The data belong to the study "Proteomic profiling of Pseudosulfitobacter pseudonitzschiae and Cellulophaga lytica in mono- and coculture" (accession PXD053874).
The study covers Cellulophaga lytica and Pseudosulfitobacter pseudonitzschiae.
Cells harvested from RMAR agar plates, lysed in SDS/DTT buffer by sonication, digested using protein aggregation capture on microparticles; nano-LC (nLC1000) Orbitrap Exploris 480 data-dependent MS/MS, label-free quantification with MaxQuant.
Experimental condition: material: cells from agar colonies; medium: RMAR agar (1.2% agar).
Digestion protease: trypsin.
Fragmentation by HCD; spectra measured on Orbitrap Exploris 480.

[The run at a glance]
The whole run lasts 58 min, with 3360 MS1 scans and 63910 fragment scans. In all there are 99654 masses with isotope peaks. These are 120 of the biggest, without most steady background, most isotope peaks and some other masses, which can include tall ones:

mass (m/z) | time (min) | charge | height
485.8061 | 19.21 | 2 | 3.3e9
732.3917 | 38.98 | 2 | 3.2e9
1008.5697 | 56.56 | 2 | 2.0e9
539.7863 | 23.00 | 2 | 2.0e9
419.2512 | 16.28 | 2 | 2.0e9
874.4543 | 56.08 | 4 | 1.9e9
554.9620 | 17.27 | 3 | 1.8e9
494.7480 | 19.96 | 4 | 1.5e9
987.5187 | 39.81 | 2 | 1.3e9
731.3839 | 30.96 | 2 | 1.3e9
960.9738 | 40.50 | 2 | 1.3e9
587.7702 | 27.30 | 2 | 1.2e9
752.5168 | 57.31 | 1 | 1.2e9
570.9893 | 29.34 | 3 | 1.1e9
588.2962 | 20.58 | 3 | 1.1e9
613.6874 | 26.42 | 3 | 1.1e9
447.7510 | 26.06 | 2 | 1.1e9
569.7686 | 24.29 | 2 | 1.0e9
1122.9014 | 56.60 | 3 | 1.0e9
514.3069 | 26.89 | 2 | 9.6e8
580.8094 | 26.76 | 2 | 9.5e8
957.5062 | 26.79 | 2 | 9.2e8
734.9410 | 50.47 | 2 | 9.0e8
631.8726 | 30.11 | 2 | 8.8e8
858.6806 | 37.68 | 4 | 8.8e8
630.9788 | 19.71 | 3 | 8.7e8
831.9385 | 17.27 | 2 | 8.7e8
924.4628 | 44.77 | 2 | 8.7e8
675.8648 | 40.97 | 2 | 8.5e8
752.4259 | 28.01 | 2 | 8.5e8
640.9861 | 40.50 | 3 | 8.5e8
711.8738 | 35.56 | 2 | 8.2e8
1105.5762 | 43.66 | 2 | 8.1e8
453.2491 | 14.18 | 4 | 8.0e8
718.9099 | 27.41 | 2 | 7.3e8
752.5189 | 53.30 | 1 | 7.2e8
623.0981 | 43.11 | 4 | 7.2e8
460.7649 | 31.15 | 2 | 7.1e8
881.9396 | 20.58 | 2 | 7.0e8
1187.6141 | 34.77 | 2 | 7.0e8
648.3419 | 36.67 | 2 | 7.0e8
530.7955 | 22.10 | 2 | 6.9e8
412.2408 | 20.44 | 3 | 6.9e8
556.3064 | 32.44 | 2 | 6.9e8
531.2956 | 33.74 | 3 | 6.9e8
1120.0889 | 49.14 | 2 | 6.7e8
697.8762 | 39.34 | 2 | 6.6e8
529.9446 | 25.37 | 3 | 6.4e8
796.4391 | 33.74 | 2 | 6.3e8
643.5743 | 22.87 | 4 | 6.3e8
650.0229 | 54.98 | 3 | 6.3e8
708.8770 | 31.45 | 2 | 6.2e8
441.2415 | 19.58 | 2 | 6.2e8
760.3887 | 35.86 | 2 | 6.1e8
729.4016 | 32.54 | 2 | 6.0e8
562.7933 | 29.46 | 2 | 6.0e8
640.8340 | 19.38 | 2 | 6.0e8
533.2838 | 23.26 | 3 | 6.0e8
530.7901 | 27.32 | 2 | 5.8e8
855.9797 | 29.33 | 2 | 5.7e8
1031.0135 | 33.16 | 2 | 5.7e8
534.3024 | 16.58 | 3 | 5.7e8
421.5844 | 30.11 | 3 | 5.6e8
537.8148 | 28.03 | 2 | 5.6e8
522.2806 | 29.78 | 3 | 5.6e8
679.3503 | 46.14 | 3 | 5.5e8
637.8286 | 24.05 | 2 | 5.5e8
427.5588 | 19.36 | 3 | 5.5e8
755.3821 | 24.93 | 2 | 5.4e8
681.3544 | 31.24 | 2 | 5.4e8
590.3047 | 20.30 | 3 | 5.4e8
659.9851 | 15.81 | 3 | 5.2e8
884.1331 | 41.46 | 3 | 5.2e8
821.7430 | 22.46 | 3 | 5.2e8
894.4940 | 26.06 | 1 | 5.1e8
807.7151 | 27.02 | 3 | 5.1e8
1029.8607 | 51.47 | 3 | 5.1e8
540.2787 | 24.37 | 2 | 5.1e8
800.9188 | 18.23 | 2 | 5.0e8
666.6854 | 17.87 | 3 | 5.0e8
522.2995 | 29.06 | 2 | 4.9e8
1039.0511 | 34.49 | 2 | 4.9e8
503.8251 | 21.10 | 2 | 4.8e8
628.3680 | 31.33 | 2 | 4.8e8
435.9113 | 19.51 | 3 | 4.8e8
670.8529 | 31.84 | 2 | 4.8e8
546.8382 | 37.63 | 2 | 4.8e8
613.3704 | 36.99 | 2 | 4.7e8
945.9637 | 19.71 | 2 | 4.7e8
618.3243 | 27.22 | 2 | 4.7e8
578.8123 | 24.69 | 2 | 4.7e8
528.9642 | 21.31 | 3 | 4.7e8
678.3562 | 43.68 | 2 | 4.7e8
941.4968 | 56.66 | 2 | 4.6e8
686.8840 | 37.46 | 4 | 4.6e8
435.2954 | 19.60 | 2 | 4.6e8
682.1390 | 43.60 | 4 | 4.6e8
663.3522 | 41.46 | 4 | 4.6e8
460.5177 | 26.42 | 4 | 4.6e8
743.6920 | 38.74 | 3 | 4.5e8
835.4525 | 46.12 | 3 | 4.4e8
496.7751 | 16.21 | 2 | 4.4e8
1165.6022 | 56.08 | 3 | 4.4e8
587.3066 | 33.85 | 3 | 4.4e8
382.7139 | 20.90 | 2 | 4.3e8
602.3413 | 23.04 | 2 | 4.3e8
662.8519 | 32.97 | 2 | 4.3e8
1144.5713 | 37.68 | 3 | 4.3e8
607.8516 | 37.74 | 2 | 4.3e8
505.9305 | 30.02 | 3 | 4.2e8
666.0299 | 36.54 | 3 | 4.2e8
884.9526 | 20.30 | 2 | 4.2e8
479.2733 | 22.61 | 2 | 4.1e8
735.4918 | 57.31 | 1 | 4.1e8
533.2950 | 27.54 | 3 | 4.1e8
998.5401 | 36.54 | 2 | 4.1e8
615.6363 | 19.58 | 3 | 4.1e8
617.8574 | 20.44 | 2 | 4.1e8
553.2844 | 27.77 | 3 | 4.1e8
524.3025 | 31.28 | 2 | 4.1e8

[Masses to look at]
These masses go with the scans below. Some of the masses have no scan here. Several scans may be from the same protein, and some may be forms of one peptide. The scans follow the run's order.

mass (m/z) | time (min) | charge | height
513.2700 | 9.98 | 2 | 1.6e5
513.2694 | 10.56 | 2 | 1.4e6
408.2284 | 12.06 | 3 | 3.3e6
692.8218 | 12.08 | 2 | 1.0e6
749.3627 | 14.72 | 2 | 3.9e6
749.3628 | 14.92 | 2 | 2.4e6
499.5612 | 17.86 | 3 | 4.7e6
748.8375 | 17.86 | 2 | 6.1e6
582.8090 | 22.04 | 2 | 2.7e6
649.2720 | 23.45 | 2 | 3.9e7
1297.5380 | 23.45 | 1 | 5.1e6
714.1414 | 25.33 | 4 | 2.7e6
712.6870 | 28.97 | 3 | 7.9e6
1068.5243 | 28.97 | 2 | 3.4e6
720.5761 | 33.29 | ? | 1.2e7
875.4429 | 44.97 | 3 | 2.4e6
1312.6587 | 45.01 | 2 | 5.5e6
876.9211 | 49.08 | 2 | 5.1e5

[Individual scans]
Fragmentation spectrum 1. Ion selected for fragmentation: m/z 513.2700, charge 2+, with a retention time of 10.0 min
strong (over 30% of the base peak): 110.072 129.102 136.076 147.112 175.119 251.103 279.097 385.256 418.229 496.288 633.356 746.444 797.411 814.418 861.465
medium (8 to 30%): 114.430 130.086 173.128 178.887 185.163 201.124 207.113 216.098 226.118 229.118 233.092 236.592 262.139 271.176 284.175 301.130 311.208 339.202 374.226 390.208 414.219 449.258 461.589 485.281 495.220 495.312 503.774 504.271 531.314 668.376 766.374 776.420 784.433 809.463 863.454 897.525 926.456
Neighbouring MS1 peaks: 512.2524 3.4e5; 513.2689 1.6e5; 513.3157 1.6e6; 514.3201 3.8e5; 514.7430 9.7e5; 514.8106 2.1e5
Matched peaks: y1 +K 147.112, y2 +D 262.139, y4 +GV 418.229, y5 +I 531.314, y6 +H 668.376, y7 +E 797.411, y8 +E 926.456, b2 +VE 229.118, b4 +EH 495.220, y1-H2O 129.102, y1-NH3 130.086, y7-H2O(2+) 390.208, a2 201.124, H immonium 110.072
Top candidate: VEEHIGVDK
Assignment confidence: confident
Protein: Sodium:dicarboxylate symporter (Celly_2824, F0RBJ1)

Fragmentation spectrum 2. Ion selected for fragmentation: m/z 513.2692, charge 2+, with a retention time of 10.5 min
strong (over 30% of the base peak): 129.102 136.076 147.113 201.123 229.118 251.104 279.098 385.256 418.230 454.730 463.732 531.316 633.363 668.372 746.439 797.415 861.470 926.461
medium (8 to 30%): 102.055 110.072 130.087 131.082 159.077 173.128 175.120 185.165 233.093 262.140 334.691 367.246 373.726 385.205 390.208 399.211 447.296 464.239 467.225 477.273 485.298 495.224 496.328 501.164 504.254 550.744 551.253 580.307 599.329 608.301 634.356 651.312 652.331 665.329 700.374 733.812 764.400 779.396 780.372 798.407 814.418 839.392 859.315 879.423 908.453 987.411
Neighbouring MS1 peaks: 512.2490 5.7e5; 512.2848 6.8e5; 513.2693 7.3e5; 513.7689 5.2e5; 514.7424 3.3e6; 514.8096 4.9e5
The same precursor as scan 1. The peaks in common include that scan's b4, y1, y2, y4, y5, y6, y7 and y8.
Matched peaks: y1 +K 147.113, y2 +D 262.140, y4 +GV 418.230, y5 +I 531.316, y6 +H 668.372, y6(2+) 334.691, y7 +E 797.415, y7(2+) 399.211, y8 +E 926.461, y8(2+) 463.732, b2 +VE 229.118, b4 +EH 495.224, b5 +I 608.301, b6 +G 665.329, b7 +V 764.400, b8 +D 879.423, y1-H2O 129.102, y1-NH3 130.087, y7-H2O 779.396, y7-H2O(2+) 390.208, y8-H2O 908.453, y8-H2O(2+) 454.730, a2 201.123, a4 467.225, a5 580.307, E immonium 102.055, H immonium 110.072
Top candidate: VEEHIGVDK
Assignment confidence: confident
Protein: Sodium:dicarboxylate symporter (Celly_2824, F0RBJ1)

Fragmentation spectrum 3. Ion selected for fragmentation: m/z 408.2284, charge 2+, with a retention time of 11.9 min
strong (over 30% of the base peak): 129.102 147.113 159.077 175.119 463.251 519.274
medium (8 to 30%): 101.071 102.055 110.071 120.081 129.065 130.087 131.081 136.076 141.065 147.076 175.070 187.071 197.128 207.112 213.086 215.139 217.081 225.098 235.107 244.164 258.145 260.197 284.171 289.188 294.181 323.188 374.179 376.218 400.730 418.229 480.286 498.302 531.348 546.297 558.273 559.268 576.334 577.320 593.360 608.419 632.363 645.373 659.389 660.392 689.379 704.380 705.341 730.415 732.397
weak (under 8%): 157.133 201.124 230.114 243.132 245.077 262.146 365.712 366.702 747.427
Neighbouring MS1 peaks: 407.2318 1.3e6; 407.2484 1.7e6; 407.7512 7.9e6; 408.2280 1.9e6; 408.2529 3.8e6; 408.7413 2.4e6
Matched peaks: none
Top candidate: unidentified

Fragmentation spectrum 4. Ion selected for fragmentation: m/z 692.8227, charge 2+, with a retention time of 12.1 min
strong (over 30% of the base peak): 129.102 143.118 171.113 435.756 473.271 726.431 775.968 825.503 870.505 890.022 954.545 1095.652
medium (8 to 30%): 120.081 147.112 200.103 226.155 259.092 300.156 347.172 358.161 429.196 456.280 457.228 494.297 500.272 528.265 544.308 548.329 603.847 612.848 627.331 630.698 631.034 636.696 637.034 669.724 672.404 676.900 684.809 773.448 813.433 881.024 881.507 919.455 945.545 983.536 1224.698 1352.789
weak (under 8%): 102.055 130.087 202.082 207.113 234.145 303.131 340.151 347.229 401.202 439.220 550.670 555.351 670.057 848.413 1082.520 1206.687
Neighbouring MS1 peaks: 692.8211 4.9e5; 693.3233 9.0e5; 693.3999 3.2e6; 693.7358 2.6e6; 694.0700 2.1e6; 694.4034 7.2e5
Matched peaks: y1 +K 147.112, y8 848.413, y9 +A 919.455, y10 +Y 1082.520, b2 +SN 202.082, b3 +T 303.131, y1-H2O 129.102, y1-NH3 130.087
Top candidate: SNTYANDSSIQGK
Assignment confidence: likely
Protein: Sodium:dicarboxylate symporter (Celly_2824, F0RBJ1), if the peptide is right

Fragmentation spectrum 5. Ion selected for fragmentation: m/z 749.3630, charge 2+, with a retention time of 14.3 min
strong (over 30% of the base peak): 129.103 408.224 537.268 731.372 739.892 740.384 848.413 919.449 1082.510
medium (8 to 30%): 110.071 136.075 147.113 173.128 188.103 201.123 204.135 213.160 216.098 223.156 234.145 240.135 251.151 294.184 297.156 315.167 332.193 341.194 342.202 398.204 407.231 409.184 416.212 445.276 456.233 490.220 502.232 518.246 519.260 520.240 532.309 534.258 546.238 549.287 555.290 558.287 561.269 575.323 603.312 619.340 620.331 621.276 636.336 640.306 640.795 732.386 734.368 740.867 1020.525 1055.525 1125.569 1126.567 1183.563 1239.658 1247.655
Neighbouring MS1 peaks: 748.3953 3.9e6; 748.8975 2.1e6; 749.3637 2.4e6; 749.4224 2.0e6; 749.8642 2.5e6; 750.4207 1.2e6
Matched peaks: y1 +K 147.113, y2 +G 204.135, y3 +Q 332.193, y4 +I 445.276, y5 +S 532.309, y6 +S 619.340, y7 +D 734.368, y8 +N 848.413, y9 +A 919.449, y10 +Y 1082.510, y11 +T 1183.563, b2 +LS 201.123, b3 +N 315.167, b4 +T 416.212, y1-H2O 129.103, y12-H2O(2+) 640.306, y12-NH3(2+) 640.795, b3-H2O 297.156, b4-H2O 398.204, b5-H2O 561.269, a2 173.128, Y immonium 136.075
Top candidate: LSNTYANDSSIQGK
Assignment confidence: confident
Protein: Sodium:dicarboxylate symporter (Celly_2824, F0RBJ1)

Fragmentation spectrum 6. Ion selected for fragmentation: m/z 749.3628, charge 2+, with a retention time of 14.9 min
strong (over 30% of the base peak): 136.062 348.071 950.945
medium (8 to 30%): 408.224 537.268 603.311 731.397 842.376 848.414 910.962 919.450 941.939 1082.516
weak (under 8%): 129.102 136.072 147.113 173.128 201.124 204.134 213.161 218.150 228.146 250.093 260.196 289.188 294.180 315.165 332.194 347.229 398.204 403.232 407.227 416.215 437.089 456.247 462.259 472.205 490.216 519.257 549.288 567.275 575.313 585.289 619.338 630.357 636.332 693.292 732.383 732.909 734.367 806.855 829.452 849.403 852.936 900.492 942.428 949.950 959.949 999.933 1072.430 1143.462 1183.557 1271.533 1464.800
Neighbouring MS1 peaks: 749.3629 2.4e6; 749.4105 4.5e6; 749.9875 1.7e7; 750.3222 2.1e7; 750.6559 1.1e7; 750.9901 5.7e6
The same precursor as scan 5. Recurring here: that scan's y2, y3, y6, y7, y8, y9, y10 and y11.
Matched peaks: y1 +K 147.113, y2 +G 204.134, y3 +Q 332.194, y6 +SSI 619.338, y7 +D 734.367, y8 +N 848.414, y9 +A 919.450, y10 +Y 1082.516, y11 +T 1183.557, b2 +LS 201.124, b3 +N 315.165, b4 +T 416.215, y1-H2O 129.102, b4-H2O 398.204, a2 173.128
Top candidate: LSNTYANDSSIQGK
Assignment confidence: confident
Protein: Sodium:dicarboxylate symporter (Celly_2824, F0RBJ1)

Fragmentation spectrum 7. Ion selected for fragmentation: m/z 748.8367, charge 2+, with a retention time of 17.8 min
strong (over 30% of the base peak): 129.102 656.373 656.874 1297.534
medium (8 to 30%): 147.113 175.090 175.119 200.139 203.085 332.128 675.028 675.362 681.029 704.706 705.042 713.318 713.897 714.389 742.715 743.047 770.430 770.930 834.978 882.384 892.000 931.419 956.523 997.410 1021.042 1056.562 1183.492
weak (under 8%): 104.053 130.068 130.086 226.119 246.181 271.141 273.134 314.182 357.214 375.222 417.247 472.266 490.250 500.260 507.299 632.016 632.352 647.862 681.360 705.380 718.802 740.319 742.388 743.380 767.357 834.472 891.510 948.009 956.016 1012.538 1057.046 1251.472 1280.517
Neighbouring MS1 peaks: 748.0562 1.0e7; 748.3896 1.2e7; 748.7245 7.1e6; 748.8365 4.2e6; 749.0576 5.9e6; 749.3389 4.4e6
Matched peaks: y1 +K 147.113, y2 +V 246.181, y3 +E 375.222, y4 +D 490.250, y6 +NY 767.357, y7 +D 882.384, y8 +D 997.410, y9 +W 1183.492, y10 +N 1297.534, y11(2+) +K 713.318, b2 +AK 200.139, b3 +N 314.182, b4 +W 500.260, y1-H2O 129.102, y1-NH3 130.086, y3-H2O 357.214, y10-NH3 1280.517, a4 472.266, p-NH3(2+) 740.319
Top candidate: AKNWDDNYDEVK
Assignment confidence: confident
Protein: Sodium:dicarboxylate symporter (Celly_2824, F0RBJ1)

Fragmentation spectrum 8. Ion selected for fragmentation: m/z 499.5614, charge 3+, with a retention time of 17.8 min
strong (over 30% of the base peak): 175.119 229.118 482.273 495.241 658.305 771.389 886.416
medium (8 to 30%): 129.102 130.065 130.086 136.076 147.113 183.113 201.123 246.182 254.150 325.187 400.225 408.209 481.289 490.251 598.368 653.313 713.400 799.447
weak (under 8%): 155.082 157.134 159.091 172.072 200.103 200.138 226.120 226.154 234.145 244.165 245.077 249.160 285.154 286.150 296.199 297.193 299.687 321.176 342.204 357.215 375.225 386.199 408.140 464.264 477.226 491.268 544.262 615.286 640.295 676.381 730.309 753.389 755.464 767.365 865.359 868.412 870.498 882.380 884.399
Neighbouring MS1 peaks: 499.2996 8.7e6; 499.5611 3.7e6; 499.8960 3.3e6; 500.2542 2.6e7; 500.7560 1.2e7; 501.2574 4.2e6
The same neutral mass as scan 7, at another charge and at about the same time. Recurring here: scan 7's b2, y1, y2, y3, y4, y6 and y7.
Matched peaks: y1 +K 147.113, y2 +V 246.182, y3 +E 375.225, y4 +D 490.251, y5 +Y 653.313, y6 +N 767.365, y7 +D 882.380, b2 +AK 200.138, b5 +NWD 615.286, b6 +D 730.309, y1-H2O 129.102, y1-NH3 130.086, y3-H2O 357.215, y7-NH3 865.359, b2-NH3 183.113, Y immonium 136.076, W immonium 159.091
Top candidate: AKNWDDNYDEVK
Assignment confidence: confident
Protein: Sodium:dicarboxylate symporter (Celly_2824, F0RBJ1)

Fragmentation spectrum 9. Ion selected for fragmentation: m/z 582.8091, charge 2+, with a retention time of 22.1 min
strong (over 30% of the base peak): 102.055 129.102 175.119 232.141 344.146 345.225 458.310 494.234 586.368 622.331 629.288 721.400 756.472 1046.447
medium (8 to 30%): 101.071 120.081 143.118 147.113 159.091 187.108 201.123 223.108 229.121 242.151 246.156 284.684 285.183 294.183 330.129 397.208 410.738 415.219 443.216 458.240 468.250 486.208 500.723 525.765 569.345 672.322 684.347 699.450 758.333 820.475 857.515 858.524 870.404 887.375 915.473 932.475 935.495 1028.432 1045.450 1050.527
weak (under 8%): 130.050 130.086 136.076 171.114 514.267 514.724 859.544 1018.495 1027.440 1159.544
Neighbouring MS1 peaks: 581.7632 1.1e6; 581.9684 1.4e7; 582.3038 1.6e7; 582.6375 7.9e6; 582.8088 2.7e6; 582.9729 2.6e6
Matched peaks: none
Top candidate: no confident match

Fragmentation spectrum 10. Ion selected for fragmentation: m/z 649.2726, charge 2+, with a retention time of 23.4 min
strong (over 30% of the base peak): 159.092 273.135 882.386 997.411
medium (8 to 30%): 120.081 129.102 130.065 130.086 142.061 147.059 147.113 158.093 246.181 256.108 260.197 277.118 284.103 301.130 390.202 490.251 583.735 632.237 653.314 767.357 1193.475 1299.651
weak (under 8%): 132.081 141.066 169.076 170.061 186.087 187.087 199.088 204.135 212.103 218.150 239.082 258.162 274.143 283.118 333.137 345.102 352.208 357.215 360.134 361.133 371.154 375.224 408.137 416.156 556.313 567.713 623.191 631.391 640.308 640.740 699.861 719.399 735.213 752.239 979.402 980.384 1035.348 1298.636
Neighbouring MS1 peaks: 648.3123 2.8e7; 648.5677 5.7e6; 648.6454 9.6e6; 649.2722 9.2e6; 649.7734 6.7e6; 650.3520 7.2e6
Against scan 7, this peptide measures about 199.13 Da lighter. Recurring here: that scan's y1, y2, y3, y4, y6, y7 and y8. Moved by the same mass: that scan's b4 to 301.130 (b2 here).
Matched peaks: y1 +K 147.113, y2 +V 246.181, y3 +E 375.224, y4 +D 490.251, y5 +Y 653.314, y6 +N 767.357, y7 +D 882.386, y8 +D 997.411, b2 +NW 301.130, b3 +D 416.156, y1-H2O 129.102, y1-NH3 130.086, y3-H2O 357.215, y8-H2O 979.402, y8-NH3 980.384, y9-NH3(2+) 583.735, b2-H2O 283.118, b2-NH3 284.103, a2 273.135, internal DDN 345.102, internal YDE 408.137, W immonium 159.092
Top candidate: NWDDNYDEVK
Assignment confidence: confident
Protein: Sodium:dicarboxylate symporter (Celly_2824, F0RBJ1)

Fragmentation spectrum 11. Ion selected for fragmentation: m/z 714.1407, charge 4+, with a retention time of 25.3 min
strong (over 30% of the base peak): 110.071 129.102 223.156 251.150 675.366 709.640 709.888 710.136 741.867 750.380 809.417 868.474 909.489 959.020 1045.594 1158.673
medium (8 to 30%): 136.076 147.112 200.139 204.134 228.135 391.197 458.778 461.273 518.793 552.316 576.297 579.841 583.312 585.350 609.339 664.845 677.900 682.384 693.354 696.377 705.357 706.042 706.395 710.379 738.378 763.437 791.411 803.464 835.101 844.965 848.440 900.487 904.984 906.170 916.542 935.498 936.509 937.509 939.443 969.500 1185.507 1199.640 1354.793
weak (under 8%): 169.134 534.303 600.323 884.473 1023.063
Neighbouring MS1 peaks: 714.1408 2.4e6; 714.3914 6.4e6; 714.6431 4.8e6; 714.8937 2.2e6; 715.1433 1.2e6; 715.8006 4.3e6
Matched peaks: none
Top candidate: unknown

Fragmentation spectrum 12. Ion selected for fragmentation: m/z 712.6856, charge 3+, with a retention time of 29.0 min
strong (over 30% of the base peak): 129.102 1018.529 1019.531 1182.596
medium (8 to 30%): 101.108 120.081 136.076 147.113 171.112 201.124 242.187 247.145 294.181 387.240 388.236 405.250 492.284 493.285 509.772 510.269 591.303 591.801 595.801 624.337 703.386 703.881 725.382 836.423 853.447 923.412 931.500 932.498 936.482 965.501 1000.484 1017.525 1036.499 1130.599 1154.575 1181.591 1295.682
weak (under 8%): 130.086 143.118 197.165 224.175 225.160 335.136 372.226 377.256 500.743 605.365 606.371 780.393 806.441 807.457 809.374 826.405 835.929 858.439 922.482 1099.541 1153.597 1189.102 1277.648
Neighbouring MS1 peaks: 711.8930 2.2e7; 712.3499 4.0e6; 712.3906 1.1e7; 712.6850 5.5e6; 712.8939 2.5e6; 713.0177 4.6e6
Matched peaks: y1 +K 147.113, y2 +F 294.181, y6 624.337, y7 +T 725.382, y8 +Q 853.447, y9 +M(+15.99) 1000.484, y9(2+) 500.743, y10 +V 1099.541, b7 809.374, b8 +N 923.412, b9 +I 1036.499, y1-H2O 129.102, y1-NH3 130.086, y8-NH3 836.423, y9-CH4SO 936.482, K immonium 101.108, F immonium 120.081, Y immonium 136.076
Top candidate: ATTKEDYNIVM(+15.99)QTATSAFK picked at isotope +1
Assignment confidence: probable
Protein: aldehyde dehydrogenase (NAD(+)) (Celly_1128, F0RFK8)
Likely also present: KLYPDAELPTFK, charge 2, m/z 711.39; its peaks: b2 242.187, b3 405.250, y4 492.284, y5 605.365, y9 1017.525

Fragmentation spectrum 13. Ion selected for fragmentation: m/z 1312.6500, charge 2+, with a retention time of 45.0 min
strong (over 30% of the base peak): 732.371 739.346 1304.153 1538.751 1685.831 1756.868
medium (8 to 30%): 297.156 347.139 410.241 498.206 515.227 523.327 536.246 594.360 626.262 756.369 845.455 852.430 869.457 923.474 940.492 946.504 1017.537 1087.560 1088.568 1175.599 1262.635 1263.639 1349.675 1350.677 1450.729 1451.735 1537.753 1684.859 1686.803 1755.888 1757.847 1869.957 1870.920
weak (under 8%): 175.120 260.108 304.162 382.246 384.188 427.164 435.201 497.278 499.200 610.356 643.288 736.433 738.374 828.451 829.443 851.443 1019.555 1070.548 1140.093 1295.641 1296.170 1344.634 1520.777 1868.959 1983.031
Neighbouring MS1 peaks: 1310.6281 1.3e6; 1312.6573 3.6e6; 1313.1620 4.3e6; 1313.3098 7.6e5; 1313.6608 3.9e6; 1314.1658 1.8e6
Matched peaks: y1 +R 175.120, y2 +E 304.162, y3 +M 435.201, y4 +T 536.246, y6 +PV 732.371, y7 +L 845.455, y8 +T 946.504, y9 +A 1017.537, y10 +A 1088.568, y11 +S 1175.599, y12 +S 1262.635, y13 +S 1349.675, y14 +T 1450.729, y15 +S 1537.753, y18 +LAF 1868.959, b2 +QM 260.108, b3 +S 347.139, b5 +PA 515.227, b6 +Q 643.288, b7 +L 756.369, b8 +L 869.457, b9 +A 940.492, b10 +F 1087.560, b4-NH3 427.164, b5-NH3 498.206, b6-NH3 626.262, b7-NH3 739.346, b8-H2O 851.443, b8-NH3 852.430, b9-NH3 923.474, b10-NH3 1070.548, p-NH3(2+) 1304.153, internal PAQ 297.156, internal SPAQ 384.188, internal PAQL 410.241, internal PAQLL 523.327, internal PAQLLA 594.360, y12 iso1 1263.639, y13 iso1 1350.677, y14 iso1 1451.735, y15 iso1 1538.751
Top candidate: QMSPAQLLAFSTSSSAATLPVTMER
Assignment confidence: probable
Protein: Sodium:dicarboxylate symporter (Celly_2824, F0RBJ1)

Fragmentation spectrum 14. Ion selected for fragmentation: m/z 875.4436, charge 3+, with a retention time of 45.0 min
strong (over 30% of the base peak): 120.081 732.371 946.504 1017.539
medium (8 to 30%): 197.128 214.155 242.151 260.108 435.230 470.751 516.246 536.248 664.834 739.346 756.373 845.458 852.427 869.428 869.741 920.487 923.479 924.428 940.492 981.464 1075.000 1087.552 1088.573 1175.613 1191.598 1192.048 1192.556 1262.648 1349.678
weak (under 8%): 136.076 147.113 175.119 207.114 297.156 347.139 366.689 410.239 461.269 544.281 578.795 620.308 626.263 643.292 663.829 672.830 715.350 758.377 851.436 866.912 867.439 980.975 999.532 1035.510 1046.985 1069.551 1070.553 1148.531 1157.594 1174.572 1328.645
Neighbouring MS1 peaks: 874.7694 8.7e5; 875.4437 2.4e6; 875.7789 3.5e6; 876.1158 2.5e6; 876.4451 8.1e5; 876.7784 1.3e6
Same neutral mass as scan 13, in a different charge state and at about the same time. The peaks in common include that scan's y6, y7, y8, y9, y10, y11, y12 and y13.
Matched peaks: y1 +R 175.119, y4 +TME 536.248, y6 +PV 732.371, y6(2+) 366.689, y7 +L 845.458, y8 +T 946.504, y9 +A 1017.539, y10 +A 1088.573, y11 +S 1175.613, y12 +S 1262.648, y13 +S 1349.678, b2 +QM 260.108, b3 +S 347.139, b6 +PAQ 643.292, b7 +L 756.373, b9 +LA 940.492, b10 +F 1087.552, y6-NH3 715.350, y9-H2O 999.532, y11-H2O 1157.594, b6-NH3 626.263, b7-NH3 739.346, b8-H2O 851.436, b8-NH3 852.427, b9-NH3 923.479, b10-H2O 1069.551, p-H2O(3+) 869.428, internal PV 197.128, internal QL-CO 214.155, internal QL 242.151, internal PAQ 297.156, internal PAQL 410.239, F immonium 120.081, b10-H2O iso1 1070.553
Top candidate: QMSPAQLLAFSTSSSAATLPVTMER
Assignment confidence: confident
Protein: Sodium:dicarboxylate symporter (Celly_2824, F0RBJ1)

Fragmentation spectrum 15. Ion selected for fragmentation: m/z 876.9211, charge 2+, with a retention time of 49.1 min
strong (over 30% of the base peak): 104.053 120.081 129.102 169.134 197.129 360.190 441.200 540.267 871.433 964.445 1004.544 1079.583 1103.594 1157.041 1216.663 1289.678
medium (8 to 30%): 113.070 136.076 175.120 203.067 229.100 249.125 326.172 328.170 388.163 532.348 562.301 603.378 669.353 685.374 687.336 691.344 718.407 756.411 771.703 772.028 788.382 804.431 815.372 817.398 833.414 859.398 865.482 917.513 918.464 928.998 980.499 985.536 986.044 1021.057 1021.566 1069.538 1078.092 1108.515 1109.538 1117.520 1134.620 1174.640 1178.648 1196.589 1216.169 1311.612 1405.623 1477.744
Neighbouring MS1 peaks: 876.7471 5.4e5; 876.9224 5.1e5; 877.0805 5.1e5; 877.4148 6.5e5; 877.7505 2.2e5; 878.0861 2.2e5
Matched peaks: y5 562.301, y6 +E 691.344, y7 +L 804.431, y8 +L 917.513, y9 +S 1004.544, y11 +AV 1174.640, y12 +D 1289.678, y14 +GM 1477.744, y1-H2O 129.102, M immonium 104.053
Top candidate: GMSGMDAVSLLENMGIK
Assignment confidence: confident
Protein: Peptidoglycan glycosyltransferase (Celly_2017, F0RDS8)

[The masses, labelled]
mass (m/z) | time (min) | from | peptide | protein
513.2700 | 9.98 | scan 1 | VEEHIGVDK | Sodium:dicarboxylate symporter (F0RBJ1)
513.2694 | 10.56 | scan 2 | VEEHIGVDK | Sodium:dicarboxylate symporter (F0RBJ1)
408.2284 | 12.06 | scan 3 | no label | -
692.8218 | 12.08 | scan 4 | SNTYANDSSIQGK (uncertain) | Sodium:dicarboxylate symporter (F0RBJ1), if the peptide is right
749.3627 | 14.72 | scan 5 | LSNTYANDSSIQGK | Sodium:dicarboxylate symporter (F0RBJ1)
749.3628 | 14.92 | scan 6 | LSNTYANDSSIQGK | Sodium:dicarboxylate symporter (F0RBJ1)
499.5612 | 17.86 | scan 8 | AKNWDDNYDEVK | Sodium:dicarboxylate symporter (F0RBJ1)
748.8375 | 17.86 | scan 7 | AKNWDDNYDEVK | Sodium:dicarboxylate symporter (F0RBJ1)
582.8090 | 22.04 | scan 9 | no label | -
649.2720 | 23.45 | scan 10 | NWDDNYDEVK | Sodium:dicarboxylate symporter (F0RBJ1)
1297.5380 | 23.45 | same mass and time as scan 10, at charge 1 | NWDDNYDEVK | Sodium:dicarboxylate symporter (F0RBJ1)
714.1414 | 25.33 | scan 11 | no label | -
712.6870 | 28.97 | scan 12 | ATTKEDYNIVM(+15.99)QTATSAFK picked at isotope +1 | aldehyde dehydrogenase (NAD(+)) (F0RFK8)
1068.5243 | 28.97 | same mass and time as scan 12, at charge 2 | ATTKEDYNIVM(+15.99)QTATSAFK picked at isotope +1 | aldehyde dehydrogenase (NAD(+)) (F0RFK8)
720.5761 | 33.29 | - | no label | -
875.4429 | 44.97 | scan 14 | QMSPAQLLAFSTSSSAATLPVTMER | Sodium:dicarboxylate symporter (F0RBJ1)
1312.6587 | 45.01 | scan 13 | QMSPAQLLAFSTSSSAATLPVTMER | Sodium:dicarboxylate symporter (F0RBJ1)
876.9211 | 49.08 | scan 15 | GMSGMDAVSLLENMGIK | Peptidoglycan glycosyltransferase (F0RDS8)

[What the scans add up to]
- Scans 1, 2, 5, 6, 7, 8, 10, 13 and 14: 5 peptides of Sodium:dicarboxylate symporter (Celly_2824, F0RBJ1). These scans cover residues 117-130, 271-304 and 432-443 of its 443 residues. Scan 4 may belong here too.